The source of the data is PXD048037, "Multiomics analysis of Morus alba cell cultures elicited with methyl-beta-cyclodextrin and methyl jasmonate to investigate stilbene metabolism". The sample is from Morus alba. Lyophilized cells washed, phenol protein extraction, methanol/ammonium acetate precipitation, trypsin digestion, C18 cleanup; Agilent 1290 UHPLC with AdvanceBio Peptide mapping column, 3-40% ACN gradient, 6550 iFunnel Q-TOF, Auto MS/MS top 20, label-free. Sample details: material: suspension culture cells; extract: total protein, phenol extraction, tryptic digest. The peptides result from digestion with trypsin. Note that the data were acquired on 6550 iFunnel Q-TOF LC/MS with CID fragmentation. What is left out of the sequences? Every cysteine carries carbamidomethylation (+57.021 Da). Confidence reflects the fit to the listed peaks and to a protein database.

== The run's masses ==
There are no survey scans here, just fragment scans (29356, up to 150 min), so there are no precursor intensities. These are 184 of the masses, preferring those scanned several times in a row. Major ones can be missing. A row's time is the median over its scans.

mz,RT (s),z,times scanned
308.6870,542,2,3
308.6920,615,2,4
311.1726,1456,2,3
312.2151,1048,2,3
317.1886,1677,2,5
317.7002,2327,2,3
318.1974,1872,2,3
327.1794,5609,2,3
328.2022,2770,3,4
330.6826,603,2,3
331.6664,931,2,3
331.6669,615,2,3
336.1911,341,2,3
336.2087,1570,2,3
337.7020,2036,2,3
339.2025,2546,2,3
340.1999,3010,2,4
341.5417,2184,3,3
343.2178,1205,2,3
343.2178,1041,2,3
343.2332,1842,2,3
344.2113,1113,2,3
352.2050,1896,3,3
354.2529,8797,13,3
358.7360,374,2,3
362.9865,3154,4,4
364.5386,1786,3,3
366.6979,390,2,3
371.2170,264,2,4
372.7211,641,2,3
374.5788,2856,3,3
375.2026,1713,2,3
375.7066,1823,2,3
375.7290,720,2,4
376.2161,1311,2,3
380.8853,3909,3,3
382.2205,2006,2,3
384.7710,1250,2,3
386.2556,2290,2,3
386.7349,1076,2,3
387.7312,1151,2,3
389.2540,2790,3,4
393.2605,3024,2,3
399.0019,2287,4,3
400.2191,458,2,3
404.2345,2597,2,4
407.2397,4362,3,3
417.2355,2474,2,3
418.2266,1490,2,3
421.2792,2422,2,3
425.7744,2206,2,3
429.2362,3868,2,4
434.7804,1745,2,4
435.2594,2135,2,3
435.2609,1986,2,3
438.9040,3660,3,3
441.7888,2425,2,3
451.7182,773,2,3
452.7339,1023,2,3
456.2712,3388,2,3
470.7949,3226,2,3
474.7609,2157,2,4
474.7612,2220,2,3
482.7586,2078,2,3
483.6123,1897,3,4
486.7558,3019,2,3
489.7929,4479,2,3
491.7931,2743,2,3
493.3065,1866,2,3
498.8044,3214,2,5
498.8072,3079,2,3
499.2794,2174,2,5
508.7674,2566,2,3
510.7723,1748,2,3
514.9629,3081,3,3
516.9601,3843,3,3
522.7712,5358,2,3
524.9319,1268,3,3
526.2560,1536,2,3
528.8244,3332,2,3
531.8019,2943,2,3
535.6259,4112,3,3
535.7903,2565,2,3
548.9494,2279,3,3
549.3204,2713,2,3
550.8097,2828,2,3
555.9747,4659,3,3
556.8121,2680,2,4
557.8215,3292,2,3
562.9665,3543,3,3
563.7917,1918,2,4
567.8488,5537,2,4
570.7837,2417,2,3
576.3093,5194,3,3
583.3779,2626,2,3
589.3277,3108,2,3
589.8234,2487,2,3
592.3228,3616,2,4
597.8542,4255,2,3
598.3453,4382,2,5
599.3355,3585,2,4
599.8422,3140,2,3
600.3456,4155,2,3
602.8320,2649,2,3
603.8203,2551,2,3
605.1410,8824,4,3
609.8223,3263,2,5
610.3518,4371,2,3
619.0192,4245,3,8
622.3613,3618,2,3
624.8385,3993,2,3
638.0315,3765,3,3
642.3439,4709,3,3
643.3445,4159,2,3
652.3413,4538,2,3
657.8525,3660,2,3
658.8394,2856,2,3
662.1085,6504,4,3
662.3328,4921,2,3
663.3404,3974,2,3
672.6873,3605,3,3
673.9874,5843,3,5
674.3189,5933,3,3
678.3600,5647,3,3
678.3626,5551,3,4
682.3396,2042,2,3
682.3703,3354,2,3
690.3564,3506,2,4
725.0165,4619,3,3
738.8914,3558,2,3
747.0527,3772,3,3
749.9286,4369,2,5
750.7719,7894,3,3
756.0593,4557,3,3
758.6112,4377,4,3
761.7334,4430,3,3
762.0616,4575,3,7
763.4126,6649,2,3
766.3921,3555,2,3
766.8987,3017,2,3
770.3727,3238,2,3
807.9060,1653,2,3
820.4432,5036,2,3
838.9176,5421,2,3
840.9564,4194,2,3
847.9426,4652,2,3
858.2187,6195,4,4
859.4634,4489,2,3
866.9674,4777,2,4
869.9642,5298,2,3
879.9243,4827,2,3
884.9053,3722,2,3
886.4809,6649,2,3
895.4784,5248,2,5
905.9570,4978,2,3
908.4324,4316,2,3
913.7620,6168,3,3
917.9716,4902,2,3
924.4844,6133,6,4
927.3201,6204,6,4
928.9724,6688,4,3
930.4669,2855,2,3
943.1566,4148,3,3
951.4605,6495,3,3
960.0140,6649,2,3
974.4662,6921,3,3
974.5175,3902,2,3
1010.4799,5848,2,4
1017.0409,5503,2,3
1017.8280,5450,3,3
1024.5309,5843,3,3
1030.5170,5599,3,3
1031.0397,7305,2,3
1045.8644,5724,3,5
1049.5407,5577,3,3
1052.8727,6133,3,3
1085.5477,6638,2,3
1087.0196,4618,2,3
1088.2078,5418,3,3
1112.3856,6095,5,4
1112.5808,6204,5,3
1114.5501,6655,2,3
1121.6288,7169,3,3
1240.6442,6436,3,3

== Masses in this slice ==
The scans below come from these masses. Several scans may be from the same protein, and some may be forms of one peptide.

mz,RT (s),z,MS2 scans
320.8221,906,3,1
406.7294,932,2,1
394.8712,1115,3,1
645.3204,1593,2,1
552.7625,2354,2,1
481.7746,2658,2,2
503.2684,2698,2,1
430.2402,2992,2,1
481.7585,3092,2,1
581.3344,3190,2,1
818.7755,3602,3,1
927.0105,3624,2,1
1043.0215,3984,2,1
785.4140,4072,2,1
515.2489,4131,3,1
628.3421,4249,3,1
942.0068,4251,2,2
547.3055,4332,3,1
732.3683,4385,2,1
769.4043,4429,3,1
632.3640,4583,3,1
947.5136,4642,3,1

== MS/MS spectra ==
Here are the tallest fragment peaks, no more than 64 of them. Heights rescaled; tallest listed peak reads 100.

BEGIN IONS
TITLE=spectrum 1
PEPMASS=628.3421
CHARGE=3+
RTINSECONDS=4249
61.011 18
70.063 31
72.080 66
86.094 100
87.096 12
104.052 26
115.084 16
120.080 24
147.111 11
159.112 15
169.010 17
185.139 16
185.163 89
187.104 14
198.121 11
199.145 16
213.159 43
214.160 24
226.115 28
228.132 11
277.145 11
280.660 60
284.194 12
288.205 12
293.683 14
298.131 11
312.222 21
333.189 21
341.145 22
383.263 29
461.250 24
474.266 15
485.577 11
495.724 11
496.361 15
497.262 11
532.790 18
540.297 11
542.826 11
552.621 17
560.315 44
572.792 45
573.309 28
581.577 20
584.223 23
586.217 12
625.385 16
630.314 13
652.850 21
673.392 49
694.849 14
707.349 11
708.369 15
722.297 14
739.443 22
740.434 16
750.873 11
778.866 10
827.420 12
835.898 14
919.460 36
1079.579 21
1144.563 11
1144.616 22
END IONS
Best match: VIVAIENPQDMIVQSAR
Estimated confidence: 99%
From: a variant or close relative of Small ribosomal subunit protein uS2 (L484_003583, W9RF52, Morus notabilis)
Identified fragments: 70.06 = imm P, 72.08 = imm V, 86.09 = imm L/I, 104.05 = imm M, 185.16 = a2, 213.16 = b2, 228.13 = internal VQ, 280.66 = y5++, 284.19 = internal IVA, 312.22 = b3, 333.19 = y3, 341.15 = internal ENP, 383.26 = b4, 461.25 = y4, 560.32 = y5, 572.79 = y10++, 625.39 = b6, 673.39 = y6, 739.44 = b7, 750.87 = y13++, 827.42 = y15-NH3++, 919.46 = y8, 1079.58 = b10, 1144.56 = y10

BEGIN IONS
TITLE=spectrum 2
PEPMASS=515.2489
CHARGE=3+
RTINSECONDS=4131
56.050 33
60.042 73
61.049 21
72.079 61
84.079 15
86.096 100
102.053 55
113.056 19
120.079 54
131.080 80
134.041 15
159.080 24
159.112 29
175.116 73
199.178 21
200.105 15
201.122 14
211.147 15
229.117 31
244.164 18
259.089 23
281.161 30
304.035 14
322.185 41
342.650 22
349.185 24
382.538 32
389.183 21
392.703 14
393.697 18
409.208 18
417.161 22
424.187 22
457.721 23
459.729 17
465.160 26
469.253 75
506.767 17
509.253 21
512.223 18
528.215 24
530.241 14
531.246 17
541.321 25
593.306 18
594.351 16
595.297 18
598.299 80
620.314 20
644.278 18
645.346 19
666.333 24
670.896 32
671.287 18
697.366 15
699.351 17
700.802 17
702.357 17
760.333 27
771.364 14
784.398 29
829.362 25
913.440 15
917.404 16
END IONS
Best match: SAEELTESVEFFR
Estimated confidence: 99%
From: Chalcone-flavonone isomerase family protein (CHI, I4CHN2, Morus alba)
Identified fragments: 72.08 = imm V, 86.10 = imm L/I, 120.08 = imm F, 131.08 = a2, 175.12 = y1, 201.12 = internal VE-CO, 229.12 = internal VE, 322.19 = y2, 349.19 = y5++, 392.70 = y6++, 417.16 = b4, 424.19 = internal EFF, 469.25 = y3, 530.24 = b5, 598.30 = y4, 697.37 = y5, 760.33 = b7, 784.40 = y6, 829.36 = b8-H2O, 913.44 = y7

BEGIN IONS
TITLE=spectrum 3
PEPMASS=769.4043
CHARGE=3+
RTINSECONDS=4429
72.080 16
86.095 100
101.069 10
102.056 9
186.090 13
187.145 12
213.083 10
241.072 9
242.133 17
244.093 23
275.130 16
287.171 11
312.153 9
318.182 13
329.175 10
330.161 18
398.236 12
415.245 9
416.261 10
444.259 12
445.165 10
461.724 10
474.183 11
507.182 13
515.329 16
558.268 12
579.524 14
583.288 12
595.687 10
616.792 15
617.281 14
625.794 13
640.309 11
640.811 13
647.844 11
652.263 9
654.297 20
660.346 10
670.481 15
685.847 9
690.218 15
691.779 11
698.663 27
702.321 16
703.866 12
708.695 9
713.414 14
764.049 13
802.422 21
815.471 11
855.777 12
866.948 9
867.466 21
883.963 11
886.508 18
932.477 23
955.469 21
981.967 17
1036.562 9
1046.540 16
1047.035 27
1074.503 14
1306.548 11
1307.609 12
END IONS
Best match: LTDLDQTIEQAGIANSVVIQR with a sodium ion in place of a proton (+21.982 Da) (unlocalised)
Estimated confidence: 90%
From: UBA and UBX domain-containing protein (L484_004071, W9R470, Morus notabilis)
Identified fragments: 72.08 = imm V, 86.10 = imm L/I, 101.07 = imm Q, 187.15 = a2, 312.15 = b3-H2O, 330.16 = b3, 416.26 = y3, 515.33 = y4, 558.27 = b5, 703.87 = y13++, 802.42 = y15-NH3++, 815.47 = y7, 886.51 = y8, 932.48 = y17++, 1046.54 = y19++, 1047.04 = y19++ isotope, 1307.61 = b12

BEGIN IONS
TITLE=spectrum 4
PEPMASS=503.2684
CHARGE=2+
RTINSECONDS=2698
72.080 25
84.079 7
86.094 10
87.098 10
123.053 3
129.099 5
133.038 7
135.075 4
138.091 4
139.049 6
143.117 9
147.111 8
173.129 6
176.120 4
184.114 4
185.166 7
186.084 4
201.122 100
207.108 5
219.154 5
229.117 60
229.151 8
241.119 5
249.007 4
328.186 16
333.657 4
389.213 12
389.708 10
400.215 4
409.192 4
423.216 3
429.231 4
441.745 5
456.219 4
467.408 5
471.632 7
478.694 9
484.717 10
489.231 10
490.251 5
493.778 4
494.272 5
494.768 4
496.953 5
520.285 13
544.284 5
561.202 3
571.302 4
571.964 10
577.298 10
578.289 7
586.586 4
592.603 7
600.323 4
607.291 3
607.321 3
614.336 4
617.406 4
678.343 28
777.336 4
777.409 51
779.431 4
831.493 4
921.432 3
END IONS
Best match: DIVTGPFEK
Estimated confidence: 99%
From: Chalcone-flavonone isomerase family protein (CHI, I4CHN2, Morus alba)
Identified fragments: 72.08 = imm V, 86.09 = imm L/I, 147.11 = y1, 201.12 = a2, 229.12 = b2, 328.19 = b3, 389.21 = y7++, 423.22 = y3, 429.23 = b4, 520.29 = y4, 577.30 = y5, 678.34 = y6, 777.41 = y7

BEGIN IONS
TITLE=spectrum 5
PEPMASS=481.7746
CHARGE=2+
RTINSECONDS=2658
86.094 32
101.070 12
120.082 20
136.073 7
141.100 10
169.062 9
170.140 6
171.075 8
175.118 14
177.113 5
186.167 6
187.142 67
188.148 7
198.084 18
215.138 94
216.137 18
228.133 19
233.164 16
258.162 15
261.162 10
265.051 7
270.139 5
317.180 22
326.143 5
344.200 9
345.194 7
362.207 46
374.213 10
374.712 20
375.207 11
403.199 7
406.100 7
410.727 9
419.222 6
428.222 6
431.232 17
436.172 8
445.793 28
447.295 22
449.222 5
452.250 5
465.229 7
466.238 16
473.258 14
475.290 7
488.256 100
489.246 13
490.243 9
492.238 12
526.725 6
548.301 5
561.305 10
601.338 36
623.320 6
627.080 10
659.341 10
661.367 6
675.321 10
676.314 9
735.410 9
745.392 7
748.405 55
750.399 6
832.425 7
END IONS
Best match: TLFLGGAGAR
Estimated confidence: 99%
From: Chalcone-flavonone isomerase family protein (CHI, I4CHN2, Morus alba)
Identified fragments: 86.09 = imm L/I, 120.08 = imm F, 175.12 = y1, 187.14 = a2, 215.14 = b2, 228.13 = internal LGG, 344.20 = b3-H2O, 362.21 = b3, 374.21 = y4, 374.71 = y8++, 431.23 = y5, 447.30 = a4, 473.26 = prec-NH3++, 475.29 = b4, 488.26 = y6, 601.34 = y7, 748.41 = y8

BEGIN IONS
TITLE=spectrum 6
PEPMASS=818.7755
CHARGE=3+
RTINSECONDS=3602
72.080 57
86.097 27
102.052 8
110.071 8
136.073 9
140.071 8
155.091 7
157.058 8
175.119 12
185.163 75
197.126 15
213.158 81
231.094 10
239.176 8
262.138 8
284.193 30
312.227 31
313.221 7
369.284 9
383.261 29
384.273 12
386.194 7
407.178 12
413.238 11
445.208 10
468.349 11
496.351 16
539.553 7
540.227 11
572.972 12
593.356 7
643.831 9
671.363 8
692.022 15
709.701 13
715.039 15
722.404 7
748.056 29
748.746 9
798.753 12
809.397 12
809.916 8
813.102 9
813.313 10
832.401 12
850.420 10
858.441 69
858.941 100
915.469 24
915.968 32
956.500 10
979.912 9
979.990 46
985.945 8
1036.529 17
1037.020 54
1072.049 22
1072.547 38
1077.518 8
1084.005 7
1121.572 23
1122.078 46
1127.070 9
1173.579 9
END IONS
Best match: VIVAIENPQDITVQSARPYGQR
Estimated confidence: 90%
From: Small ribosomal subunit protein uS2 (L484_003583, W9RF52, Morus notabilis)
Identified fragments: 72.08 = imm V, 86.10 = imm L/I, 175.12 = y1, 185.16 = a2, 213.16 = b2, 262.14 = y4++, 312.23 = b3, 383.26 = b4, 413.24 = internal VAIE, 496.35 = b5, 722.40 = b7-NH3, 748.06 = y20+++, 809.92 = y14++, 813.10 = prec-NH3+++, 858.44 = y15++, 858.94 = y15++ isotope, 915.47 = y16++, 915.97 = y16++ isotope, 979.99 = y17++, 1036.53 = y18++, 1072.05 = y19++, 1072.55 = y19++ isotope, 1121.57 = y20++, 1122.08 = y20++ isotope

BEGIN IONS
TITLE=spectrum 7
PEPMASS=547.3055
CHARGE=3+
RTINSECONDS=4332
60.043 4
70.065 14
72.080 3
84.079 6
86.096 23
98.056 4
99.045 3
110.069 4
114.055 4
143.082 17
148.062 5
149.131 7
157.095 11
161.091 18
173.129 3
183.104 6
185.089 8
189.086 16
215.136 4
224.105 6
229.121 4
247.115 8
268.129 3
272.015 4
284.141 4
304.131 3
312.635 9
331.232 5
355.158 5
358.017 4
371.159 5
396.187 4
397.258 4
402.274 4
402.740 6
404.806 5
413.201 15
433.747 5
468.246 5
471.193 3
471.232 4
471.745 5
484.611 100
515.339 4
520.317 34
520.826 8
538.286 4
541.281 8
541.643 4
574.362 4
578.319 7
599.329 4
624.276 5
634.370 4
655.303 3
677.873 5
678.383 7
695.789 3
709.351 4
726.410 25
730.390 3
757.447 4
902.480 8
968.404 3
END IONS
Best match: STPSIDPGKLENLLR
Estimated confidence: 75%
From: Uncharacterized protein (L484_008392, W9SGS5, Morus notabilis), if the peptide is right
Identified fragments: 60.04 = imm S, 70.07 = imm P, 84.08 = imm K-NH3, 86.10 = imm L/I, 161.09 = a2, 189.09 = b2, 268.13 = b3-H2O, 355.16 = b4-H2O, 413.20 = internal PSID, 468.25 = b5-H2O, 484.61 = y13+++, 520.32 = y9++, 634.37 = y11++, 726.41 = y13++, 757.45 = y6

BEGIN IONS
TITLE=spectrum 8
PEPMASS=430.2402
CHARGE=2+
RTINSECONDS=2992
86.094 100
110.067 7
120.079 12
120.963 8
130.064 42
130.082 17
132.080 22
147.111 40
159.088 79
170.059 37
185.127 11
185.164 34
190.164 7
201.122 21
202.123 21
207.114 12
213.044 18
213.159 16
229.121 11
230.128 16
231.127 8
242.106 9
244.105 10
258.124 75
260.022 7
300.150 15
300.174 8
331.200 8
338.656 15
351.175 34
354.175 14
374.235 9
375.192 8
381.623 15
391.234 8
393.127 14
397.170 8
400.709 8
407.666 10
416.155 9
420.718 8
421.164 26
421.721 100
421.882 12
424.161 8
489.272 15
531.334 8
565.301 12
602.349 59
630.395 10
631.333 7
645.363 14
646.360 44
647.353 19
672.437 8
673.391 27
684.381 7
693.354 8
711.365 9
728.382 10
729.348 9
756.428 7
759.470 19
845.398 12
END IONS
Best match: WALDNLK
Estimated confidence: 99%
From: Universal stress protein A-like protein (L484_007710, W9SLX9, Morus notabilis)
Identified fragments: 86.09 = imm L/I, 147.11 = y1, 230.13 = a2, 258.12 = b2, 374.24 = y3, 421.72 = prec-NH3++, 489.27 = y4, 602.35 = y5, 673.39 = y6

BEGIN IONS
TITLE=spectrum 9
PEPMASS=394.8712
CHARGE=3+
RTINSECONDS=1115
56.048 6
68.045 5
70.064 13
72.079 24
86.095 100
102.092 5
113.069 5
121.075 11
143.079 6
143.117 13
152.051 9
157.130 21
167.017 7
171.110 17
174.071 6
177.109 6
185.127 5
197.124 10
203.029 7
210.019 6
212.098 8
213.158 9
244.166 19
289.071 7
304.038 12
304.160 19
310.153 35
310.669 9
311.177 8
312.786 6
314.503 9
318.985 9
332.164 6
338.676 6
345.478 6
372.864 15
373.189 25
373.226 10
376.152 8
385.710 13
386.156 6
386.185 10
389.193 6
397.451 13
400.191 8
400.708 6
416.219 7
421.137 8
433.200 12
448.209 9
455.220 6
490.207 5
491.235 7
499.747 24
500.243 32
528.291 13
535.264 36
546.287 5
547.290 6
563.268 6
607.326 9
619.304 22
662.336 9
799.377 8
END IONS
Best match: LAAQHVEMQR
Estimated confidence: 90%
From: Protein FLX-like 2 (L484_009687, W9RE05, Morus notabilis)
Identified fragments: 72.08 = imm V, 86.10 = imm L/I, 185.13 = b2, 389.19 = prec-NH3+++, 400.19 = y6++, 455.22 = y7-H2O++, 491.24 = y8-NH3++, 499.75 = y8++, 535.26 = y9++, 563.27 = y4, 662.34 = y5, 799.38 = y6

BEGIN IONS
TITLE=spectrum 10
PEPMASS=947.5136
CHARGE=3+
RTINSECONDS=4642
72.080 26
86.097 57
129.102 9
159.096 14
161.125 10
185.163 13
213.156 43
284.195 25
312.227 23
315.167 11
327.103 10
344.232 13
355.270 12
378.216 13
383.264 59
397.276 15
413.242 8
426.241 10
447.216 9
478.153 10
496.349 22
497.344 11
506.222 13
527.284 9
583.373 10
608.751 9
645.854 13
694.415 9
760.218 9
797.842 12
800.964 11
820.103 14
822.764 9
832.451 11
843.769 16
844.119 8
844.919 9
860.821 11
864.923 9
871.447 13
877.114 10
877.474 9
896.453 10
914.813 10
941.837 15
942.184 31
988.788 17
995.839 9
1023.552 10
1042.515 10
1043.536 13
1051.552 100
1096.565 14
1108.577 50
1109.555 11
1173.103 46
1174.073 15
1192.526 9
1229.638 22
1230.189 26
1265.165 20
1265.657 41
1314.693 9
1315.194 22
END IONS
Relative to scan 1, this peptide measures about 957.51 Da heavier. The peaks in common include scan 1's b2, b3 and b4. Moved by the same mass, divided by the ion's charge: scan 1's y10++ to 1051.55 (y19++ here), y13++ to 1229.64 (y22++ here).
Best match: VIVAIENPQDMIVQSARPYGQTAVLK
Estimated confidence: 90%
From: a variant or close relative of Small ribosomal subunit protein uS2 (L484_003583, W9RF52, Morus notabilis)
Identified fragments: 72.08 = imm V, 86.10 = imm L/I, 129.10 = y1-H2O, 185.16 = a2, 213.16 = b2, 284.20 = internal IVA, 312.23 = b3, 315.17 = internal VQS, 355.27 = a4, 383.26 = b4, 496.35 = b5, 645.85 = y12++, 843.77 = y23+++, 941.84 = prec-NH3+++, 1051.55 = y19++, 1108.58 = y20++, 1173.10 = y21++, 1229.64 = y22++, 1265.17 = y23++, 1265.66 = y23++ isotope, 1314.69 = y24++, 1315.19 = y24++ isotope

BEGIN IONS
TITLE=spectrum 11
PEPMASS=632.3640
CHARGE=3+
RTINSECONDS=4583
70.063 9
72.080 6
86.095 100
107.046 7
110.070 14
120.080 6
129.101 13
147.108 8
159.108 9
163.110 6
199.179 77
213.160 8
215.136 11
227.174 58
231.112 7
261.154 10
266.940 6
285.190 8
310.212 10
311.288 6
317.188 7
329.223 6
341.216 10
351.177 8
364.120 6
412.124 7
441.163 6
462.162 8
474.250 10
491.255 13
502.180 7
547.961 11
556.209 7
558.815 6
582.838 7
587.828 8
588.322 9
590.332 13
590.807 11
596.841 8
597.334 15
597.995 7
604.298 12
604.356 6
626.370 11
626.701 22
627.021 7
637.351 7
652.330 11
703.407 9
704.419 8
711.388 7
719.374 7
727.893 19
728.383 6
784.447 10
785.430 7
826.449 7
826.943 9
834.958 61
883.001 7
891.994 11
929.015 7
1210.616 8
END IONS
Best match: LLTISNHVSNILVMVNK
Estimated confidence: 90%
From: Pectinesterase (L484_011120, W9QFI6, Morus notabilis)
Identified fragments: 72.08 = imm V, 86.10 = imm L/I, 110.07 = imm H, 129.10 = y1-H2O, 199.18 = a2, 213.16 = internal LV, 227.17 = b2, 261.15 = y2, 310.21 = b3-H2O, 341.22 = internal NIL, 351.18 = internal NHV, 558.82 = y10++, 587.83 = b11-H2O++, 588.32 = b11-NH3++, 590.33 = y5, 596.84 = b11++, 626.37 = prec-H2O+++, 626.70 = prec-H2O+++ isotope, 703.41 = y6, 719.37 = y13-NH3++, 727.89 = y13++, 784.45 = y14++, 826.45 = y15-NH3++, 834.96 = y15++, 883.00 = y16-NH3++

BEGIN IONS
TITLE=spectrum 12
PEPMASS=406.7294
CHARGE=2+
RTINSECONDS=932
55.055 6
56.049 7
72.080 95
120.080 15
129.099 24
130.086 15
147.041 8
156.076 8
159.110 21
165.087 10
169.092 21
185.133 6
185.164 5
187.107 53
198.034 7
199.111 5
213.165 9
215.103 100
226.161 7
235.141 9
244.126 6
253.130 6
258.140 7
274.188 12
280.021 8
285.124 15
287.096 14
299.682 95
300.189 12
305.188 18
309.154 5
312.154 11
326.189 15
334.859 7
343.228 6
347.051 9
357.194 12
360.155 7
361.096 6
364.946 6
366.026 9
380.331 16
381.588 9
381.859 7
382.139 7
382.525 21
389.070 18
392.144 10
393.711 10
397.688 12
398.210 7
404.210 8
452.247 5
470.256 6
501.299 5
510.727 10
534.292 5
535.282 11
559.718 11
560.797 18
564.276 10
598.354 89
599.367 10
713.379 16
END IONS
Best match: VDPTGPVK
Estimated confidence: 95%
From: Putative sarcosine oxidase (L484_019852, W9S9T8, Morus notabilis)
Identified fragments: 72.08 = imm V, 130.09 = y1-NH3, 187.11 = a2, 215.10 = b2, 299.68 = y6++, 312.15 = b3, 343.23 = y3, 357.19 = y7++, 398.21 = prec-NH3++, 452.25 = internal PTGPV, 501.30 = y5, 598.35 = y6, 713.38 = y7

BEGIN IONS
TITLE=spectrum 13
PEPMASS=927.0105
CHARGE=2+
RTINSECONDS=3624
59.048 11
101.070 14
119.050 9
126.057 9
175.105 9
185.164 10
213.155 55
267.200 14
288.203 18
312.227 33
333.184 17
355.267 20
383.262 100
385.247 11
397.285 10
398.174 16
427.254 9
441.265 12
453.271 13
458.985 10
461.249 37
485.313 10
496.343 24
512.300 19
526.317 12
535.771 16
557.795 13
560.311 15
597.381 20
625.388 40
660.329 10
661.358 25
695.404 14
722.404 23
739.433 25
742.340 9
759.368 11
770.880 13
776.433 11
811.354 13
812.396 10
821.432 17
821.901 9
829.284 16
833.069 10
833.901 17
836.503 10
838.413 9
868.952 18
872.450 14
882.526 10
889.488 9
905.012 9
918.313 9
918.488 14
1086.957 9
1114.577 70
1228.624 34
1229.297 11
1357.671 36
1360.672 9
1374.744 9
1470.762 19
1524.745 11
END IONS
Against scan 6, this peptide measures about 601.30 Da lighter. Recurring here: that scan's b3, b4 and b5. Shifted by that mass, divided by the ion's charge: that scan's y15++ to 557.80 (y10++ here).
Best match: VIVAIENPQDITVQSAR
Estimated confidence: 99%
From: Small ribosomal subunit protein uS2 (L484_003583, W9RF52, Morus notabilis)
Identified fragments: 101.07 = imm Q, 185.16 = a2, 312.23 = b3, 333.18 = y3, 355.27 = a4, 383.26 = b4, 461.25 = y4, 496.34 = b5, 557.80 = y10++, 560.31 = y5, 625.39 = b6, 661.36 = y6, 722.40 = b7-NH3, 739.43 = b7, 836.50 = b8, 868.95 = y16-NH3++, 872.45 = y8-NH3, 889.49 = y8, 918.49 = prec-NH3++, 1114.58 = y10, 1228.62 = y11, 1357.67 = y12, 1374.74 = b13-H2O, 1470.76 = y13, 1524.75 = y14-NH3

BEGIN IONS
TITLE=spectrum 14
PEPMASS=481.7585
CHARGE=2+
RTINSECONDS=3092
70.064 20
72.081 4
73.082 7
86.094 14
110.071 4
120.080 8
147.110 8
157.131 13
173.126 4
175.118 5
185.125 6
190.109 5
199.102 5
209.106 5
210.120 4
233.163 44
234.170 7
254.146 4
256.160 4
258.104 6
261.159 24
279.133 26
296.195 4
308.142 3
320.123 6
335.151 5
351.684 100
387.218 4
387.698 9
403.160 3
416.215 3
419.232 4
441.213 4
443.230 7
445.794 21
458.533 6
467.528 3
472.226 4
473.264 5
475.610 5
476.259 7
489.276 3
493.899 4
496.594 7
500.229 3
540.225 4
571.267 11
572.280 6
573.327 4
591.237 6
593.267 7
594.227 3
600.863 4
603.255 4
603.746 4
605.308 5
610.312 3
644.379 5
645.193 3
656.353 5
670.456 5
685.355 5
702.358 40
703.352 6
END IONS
Best match: FIPEMIGR
Estimated confidence: 90%
From: Small ribosomal subunit protein eS1 (L484_006165, W9QKG7, Morus notabilis)
Identified fragments: 70.06 = imm P, 86.09 = imm L/I, 120.08 = imm F, 175.12 = y1, 233.16 = a2, 261.16 = b2, 351.68 = y6++, 476.26 = y4, 605.31 = y5, 702.36 = y6

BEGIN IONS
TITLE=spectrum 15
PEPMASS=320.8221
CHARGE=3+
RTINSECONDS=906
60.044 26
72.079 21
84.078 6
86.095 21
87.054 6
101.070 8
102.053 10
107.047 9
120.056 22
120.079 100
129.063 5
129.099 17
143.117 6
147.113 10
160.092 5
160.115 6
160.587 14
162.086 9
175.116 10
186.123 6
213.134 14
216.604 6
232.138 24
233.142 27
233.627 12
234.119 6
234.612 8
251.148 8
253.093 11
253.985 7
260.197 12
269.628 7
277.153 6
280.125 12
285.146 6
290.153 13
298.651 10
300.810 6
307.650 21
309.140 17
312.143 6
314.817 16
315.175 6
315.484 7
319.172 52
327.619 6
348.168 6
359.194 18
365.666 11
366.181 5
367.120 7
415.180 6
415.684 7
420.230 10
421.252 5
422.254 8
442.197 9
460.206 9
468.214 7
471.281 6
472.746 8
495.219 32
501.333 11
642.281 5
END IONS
Best match: LHDEFSGR
Estimated confidence: 98%
From: Putative sarcosine oxidase (L484_019852, W9S9T8, Morus notabilis)
Identified fragments: 60.04 = imm S, 86.10 = imm L/I, 120.08 = imm F, 160.09 = y3++, 175.12 = y1, 232.14 = y2, 233.14 = b2-H2O, 233.63 = y4++, 251.15 = b2, 253.09 = internal HD, 314.82 = prec-H2O+++, 319.17 = y3, 348.17 = b3-H2O, 366.18 = b3, 415.18 = y7-H2O++, 495.22 = b4, 642.28 = b5

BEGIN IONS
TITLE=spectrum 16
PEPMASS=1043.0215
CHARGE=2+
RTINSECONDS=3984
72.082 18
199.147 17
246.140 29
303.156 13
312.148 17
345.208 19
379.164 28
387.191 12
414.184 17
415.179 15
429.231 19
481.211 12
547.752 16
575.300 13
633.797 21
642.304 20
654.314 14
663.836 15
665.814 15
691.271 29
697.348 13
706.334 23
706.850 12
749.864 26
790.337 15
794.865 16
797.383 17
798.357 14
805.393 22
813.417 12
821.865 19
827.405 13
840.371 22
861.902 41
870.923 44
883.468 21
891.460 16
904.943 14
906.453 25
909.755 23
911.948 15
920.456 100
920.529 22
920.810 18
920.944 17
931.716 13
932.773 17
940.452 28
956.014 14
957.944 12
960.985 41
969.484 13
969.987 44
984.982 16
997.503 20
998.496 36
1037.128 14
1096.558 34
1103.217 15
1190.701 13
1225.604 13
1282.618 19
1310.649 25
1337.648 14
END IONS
Best match: VDRPADETIVEGEVTEVVGA
Estimated confidence: 99%
From: Small ribosomal subunit protein eS1 (L484_006165, W9QKG7, Morus notabilis)
Identified fragments: 72.08 = imm V, 246.14 = y3, 345.21 = y4, 415.18 = internal VEGE, 429.23 = internal VTEV, 575.30 = y6, 654.31 = b6, 706.33 = b13++, 797.38 = b15-H2O++, 861.90 = b16-H2O++, 870.92 = b16++, 911.95 = b17-NH3++, 920.46 = b17++, 960.99 = b18-H2O++, 969.99 = b18++, 984.98 = y19-NH3++, 997.50 = b9, 998.50 = b19++, 1096.56 = b10, 1225.60 = b11, 1282.62 = b12

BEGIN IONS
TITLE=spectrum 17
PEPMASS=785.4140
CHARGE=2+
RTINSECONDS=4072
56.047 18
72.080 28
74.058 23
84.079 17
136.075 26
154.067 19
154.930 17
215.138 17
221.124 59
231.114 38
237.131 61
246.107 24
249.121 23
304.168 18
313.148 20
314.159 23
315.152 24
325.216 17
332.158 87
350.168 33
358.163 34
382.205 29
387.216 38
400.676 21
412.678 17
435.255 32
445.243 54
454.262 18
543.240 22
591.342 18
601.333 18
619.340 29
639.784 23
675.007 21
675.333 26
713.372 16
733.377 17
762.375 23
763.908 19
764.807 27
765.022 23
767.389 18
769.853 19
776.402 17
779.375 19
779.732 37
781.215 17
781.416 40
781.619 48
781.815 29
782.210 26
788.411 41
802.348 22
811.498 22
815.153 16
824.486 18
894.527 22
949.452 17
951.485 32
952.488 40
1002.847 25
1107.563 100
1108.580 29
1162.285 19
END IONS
Best match: FTTIGVYLEDNAVK
Estimated confidence: 90%
From: Chalcone-flavonone isomerase family protein (CHI, I4CHN2, Morus alba)
Identified fragments: 72.08 = imm V, 74.06 = imm T, 136.08 = imm Y, 221.12 = a2, 231.11 = b2-H2O, 249.12 = b2, 332.16 = b3-H2O, 350.17 = b3, 445.24 = b4-H2O, 601.33 = b6-H2O, 619.34 = b6, 675.33 = y6, 776.40 = prec-H2O++, 788.41 = y7, 951.49 = y8, 1107.56 = y10

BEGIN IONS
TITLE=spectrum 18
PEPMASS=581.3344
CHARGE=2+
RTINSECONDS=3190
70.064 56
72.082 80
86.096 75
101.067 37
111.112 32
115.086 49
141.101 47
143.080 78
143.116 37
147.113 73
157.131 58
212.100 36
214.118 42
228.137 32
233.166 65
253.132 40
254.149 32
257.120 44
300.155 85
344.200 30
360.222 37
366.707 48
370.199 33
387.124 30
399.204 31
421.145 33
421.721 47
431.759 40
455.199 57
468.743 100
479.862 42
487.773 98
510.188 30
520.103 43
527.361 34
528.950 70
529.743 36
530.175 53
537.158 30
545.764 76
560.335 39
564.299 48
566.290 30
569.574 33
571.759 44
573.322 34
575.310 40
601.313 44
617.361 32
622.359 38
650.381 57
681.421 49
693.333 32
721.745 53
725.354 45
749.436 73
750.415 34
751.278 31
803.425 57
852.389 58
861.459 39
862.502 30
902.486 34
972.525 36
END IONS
Best match: unidentified

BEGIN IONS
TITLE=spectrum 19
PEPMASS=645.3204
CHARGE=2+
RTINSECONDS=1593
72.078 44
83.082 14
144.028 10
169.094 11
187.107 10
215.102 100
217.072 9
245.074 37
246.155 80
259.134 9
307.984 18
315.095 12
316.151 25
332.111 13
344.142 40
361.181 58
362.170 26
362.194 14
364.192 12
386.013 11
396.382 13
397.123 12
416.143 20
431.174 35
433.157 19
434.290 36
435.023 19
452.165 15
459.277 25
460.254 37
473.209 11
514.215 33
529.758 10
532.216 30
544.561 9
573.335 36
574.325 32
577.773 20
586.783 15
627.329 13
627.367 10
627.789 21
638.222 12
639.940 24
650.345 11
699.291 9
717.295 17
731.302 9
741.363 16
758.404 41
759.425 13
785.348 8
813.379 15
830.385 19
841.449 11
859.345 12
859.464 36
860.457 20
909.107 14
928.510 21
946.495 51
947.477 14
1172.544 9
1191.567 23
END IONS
Best match: VDESTGQIVDAR
Estimated confidence: 99%
From: Iron-sulfur cluster assembly protein (L484_015026, W9RQC1, Morus notabilis)
Identified fragments: 72.08 = imm V, 187.11 = a2, 215.10 = b2, 245.07 = internal DE, 246.16 = y2, 316.15 = a3, 344.14 = b3, 361.18 = y3, 431.17 = b4, 433.16 = internal DEST, 460.25 = y4, 514.22 = b5-H2O, 529.76 = y10-NH3++, 532.22 = b5, 573.34 = y5, 586.78 = y11-H2O++, 699.29 = b7-H2O, 717.30 = b7, 758.40 = y7, 830.39 = b8, 841.45 = y8-H2O, 859.46 = y8, 946.50 = y9, 1172.54 = y11-H2O

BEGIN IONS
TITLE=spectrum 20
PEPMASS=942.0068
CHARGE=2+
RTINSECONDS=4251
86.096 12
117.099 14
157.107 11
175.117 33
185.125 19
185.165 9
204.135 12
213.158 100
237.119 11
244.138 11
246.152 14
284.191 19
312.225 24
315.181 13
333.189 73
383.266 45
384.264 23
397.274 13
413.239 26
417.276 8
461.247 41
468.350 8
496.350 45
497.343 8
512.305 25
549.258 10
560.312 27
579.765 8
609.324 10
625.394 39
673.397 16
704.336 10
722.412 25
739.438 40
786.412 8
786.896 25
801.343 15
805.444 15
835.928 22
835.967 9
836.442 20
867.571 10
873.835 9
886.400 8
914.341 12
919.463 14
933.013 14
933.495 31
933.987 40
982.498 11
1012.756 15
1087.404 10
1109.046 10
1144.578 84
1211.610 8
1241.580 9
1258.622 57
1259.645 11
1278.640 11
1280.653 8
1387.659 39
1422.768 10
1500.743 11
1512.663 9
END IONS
Same neutral mass as scan 1, in a different charge state and at about the same time. The peaks in common include scan 1's b6, b7, y3, y4, y5, y6, y8 and y10.
Best match: VIVAIENPQDMIVQSAR
Estimated confidence: 99%
From: a variant or close relative of Small ribosomal subunit protein uS2 (L484_003583, W9RF52, Morus notabilis)
Identified fragments: 86.10 = imm L/I, 157.11 = y1-H2O, 175.12 = y1, 185.17 = a2, 213.16 = b2, 246.15 = y2, 312.23 = b3, 315.18 = y3-H2O, 333.19 = y3, 383.27 = b4, 413.24 = internal VAIE, 461.25 = y4, 468.35 = a5, 496.35 = b5, 560.31 = y5, 625.39 = b6, 673.40 = y6, 722.41 = b7-NH3, 739.44 = b7, 835.93 = y15++, 919.46 = y8, 933.01 = prec-H2O++, 933.50 = prec-NH3++, 1144.58 = y10, 1241.58 = y11-NH3, 1258.62 = y11, 1387.66 = y12, 1422.77 = b13, 1500.74 = y13

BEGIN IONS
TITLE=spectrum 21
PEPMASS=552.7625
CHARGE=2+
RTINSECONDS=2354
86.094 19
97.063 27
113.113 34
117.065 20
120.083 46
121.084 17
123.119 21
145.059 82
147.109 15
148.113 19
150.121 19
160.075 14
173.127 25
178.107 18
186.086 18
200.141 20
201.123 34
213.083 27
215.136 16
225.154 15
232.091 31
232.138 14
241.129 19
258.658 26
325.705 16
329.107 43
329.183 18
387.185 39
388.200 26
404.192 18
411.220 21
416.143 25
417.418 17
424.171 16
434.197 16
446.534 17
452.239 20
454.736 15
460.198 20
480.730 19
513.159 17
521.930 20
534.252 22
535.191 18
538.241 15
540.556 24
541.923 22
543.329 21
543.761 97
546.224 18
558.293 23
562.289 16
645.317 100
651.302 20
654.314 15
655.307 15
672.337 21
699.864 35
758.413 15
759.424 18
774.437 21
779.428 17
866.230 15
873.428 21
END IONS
Best match: SGSDLSTFYK
Estimated confidence: 99%
From: Pectinesterase (L484_011120, W9QFI6, Morus notabilis)
Identified fragments: 86.09 = imm L/I, 117.07 = a2, 120.08 = imm F, 145.06 = b2, 147.11 = y1, 232.09 = b3, 329.11 = b4-H2O, 460.20 = b5, 480.73 = y8++, 543.76 = prec-H2O++, 558.29 = y4, 645.32 = y5, 758.41 = y6, 873.43 = y7

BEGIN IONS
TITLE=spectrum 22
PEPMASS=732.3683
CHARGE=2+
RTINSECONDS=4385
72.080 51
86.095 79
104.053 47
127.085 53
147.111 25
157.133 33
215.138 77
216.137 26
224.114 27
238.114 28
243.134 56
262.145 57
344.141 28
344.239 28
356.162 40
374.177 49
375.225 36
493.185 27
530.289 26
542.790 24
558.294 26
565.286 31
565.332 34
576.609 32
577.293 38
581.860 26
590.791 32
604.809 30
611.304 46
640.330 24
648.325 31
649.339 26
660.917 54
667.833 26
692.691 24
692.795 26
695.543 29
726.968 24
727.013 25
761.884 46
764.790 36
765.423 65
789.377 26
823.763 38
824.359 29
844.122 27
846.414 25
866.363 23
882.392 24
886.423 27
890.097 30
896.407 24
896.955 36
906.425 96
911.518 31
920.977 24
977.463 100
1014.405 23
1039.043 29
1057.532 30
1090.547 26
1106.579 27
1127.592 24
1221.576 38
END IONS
Best match: ELMLAEEAAMLDK
Estimated confidence: 90%
From: Formation of crista junctions protein 1 (L484_020130, W9RBA3, Morus notabilis)
Identified fragments: 86.10 = imm L/I, 104.05 = imm M, 147.11 = y1, 215.14 = a2, 243.13 = b2, 356.16 = b3-H2O, 374.18 = b3, 375.23 = y3, 558.29 = b5, 577.29 = y5, 611.30 = y11++, 667.83 = y12++, 906.43 = y8, 977.46 = y9, 1090.55 = y10, 1221.58 = y11

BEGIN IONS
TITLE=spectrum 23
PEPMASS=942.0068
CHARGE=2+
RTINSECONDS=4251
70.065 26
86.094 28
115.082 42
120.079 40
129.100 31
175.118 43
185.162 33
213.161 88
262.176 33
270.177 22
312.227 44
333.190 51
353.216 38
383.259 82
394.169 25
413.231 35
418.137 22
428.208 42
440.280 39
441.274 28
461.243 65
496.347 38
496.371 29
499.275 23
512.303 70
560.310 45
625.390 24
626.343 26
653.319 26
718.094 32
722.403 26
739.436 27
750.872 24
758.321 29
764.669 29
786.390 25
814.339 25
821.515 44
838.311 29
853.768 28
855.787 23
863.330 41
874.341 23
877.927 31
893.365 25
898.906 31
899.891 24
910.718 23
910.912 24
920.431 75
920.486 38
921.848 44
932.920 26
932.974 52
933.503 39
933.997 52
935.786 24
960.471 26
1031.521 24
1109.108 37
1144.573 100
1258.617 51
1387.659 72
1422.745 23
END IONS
Same precursor as scan 20 and at about the same time. Recurring here: that scan's b13, y1, y3, y4, y5, y10, y11 and y12.
Best match: VIVAIENPQDMIVQSAR
Estimated confidence: 99%
From: a variant or close relative of Small ribosomal subunit protein uS2 (L484_003583, W9RF52, Morus notabilis)
Identified fragments: 70.07 = imm P, 86.09 = imm L/I, 175.12 = y1, 185.16 = a2, 213.16 = b2, 312.23 = b3, 333.19 = y3, 383.26 = b4, 461.24 = y4, 496.35 = b5, 560.31 = y5, 625.39 = b6, 722.40 = b7-NH3, 739.44 = b7, 750.87 = y13++, 786.39 = y14++, 933.50 = prec-NH3++, 934.00 = prec-NH3++ isotope, 1144.57 = y10, 1258.62 = y11, 1387.66 = y12, 1422.75 = b13

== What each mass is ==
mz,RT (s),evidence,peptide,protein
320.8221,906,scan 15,LHDEFSGR,Putative sarcosine oxidase (W9S9T8)
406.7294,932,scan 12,VDPTGPVK,Putative sarcosine oxidase (W9S9T8)
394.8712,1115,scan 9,LAAQHVEMQR,Protein FLX-like 2 (W9RE05)
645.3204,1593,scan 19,VDESTGQIVDAR,Iron-sulfur cluster assembly protein (W9RQC1)
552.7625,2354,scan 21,SGSDLSTFYK,Pectinesterase (W9QFI6)
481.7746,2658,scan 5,TLFLGGAGAR,CHI
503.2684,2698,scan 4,DIVTGPFEK,CHI
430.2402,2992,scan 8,WALDNLK,Universal stress protein A-like protein (W9SLX9)
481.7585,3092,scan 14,FIPEMIGR,Small ribosomal subunit protein eS1 (W9QKG7)
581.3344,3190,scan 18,unlabelled,-
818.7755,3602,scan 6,VIVAIENPQDITVQSARPYGQR,Small ribosomal subunit protein uS2 (W9RF52)
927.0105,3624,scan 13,VIVAIENPQDITVQSAR,Small ribosomal subunit protein uS2 (W9RF52)
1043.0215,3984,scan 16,VDRPADETIVEGEVTEVVGA,Small ribosomal subunit protein eS1 (W9QKG7)
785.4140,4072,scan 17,FTTIGVYLEDNAVK,CHI
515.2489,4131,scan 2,SAEELTESVEFFR,CHI
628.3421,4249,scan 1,VIVAIENPQDMIVQSAR,a variant or close relative of Small ribosomal subunit protein uS2 (W9RF52)
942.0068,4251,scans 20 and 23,VIVAIENPQDMIVQSAR,a variant or close relative of Small ribosomal subunit protein uS2 (W9RF52)
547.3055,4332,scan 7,STPSIDPGKLENLLR (uncertain),"Uncharacterized protein (W9SGS5), if the peptide is right"
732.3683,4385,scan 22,ELMLAEEAAMLDK,Formation of crista junctions protein 1 (W9RBA3)
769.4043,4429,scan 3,LTDLDQTIEQAGIANSVVIQR + a sodium ion in place of a proton (+21.982 Da) (site open),UBA and UBX domain-containing protein (W9R470)
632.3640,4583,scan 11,LLTISNHVSNILVMVNK,Pectinesterase (W9QFI6)
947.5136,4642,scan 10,VIVAIENPQDMIVQSARPYGQTAVLK,a variant or close relative of Small ribosomal subunit protein uS2 (W9RF52)

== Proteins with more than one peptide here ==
- Scans 1, 6, 10, 13, 20 and 23: 4 peptides of Small ribosomal subunit protein uS2 (L484_003583, W9RF52, Morus notabilis) or of its close relatives.
- Scans 2, 4, 5 and 17: 4 peptides of Chalcone-flavonone isomerase family protein (CHI, I4CHN2, Morus alba). These scans cover residues 28-37, 48-61 and 71-92 of its 219 residues.
- Scans 11 and 21: 2 peptides of Pectinesterase (L484_011120, W9QFI6, Morus notabilis). These scans cover residues 111-127 and 352-361 of its 553 residues.
- Scans 12 and 15: 2 peptides of Putative sarcosine oxidase (L484_019852, W9S9T8, Morus notabilis). These scans cover residues 133-140 and 325-332 of its 421 residues.
- Scans 14 and 16: 2 peptides of Small ribosomal subunit protein eS1 (L484_006165, W9QKG7, Morus notabilis). These scans cover residues 188-195 and 243-262 of its 262 residues.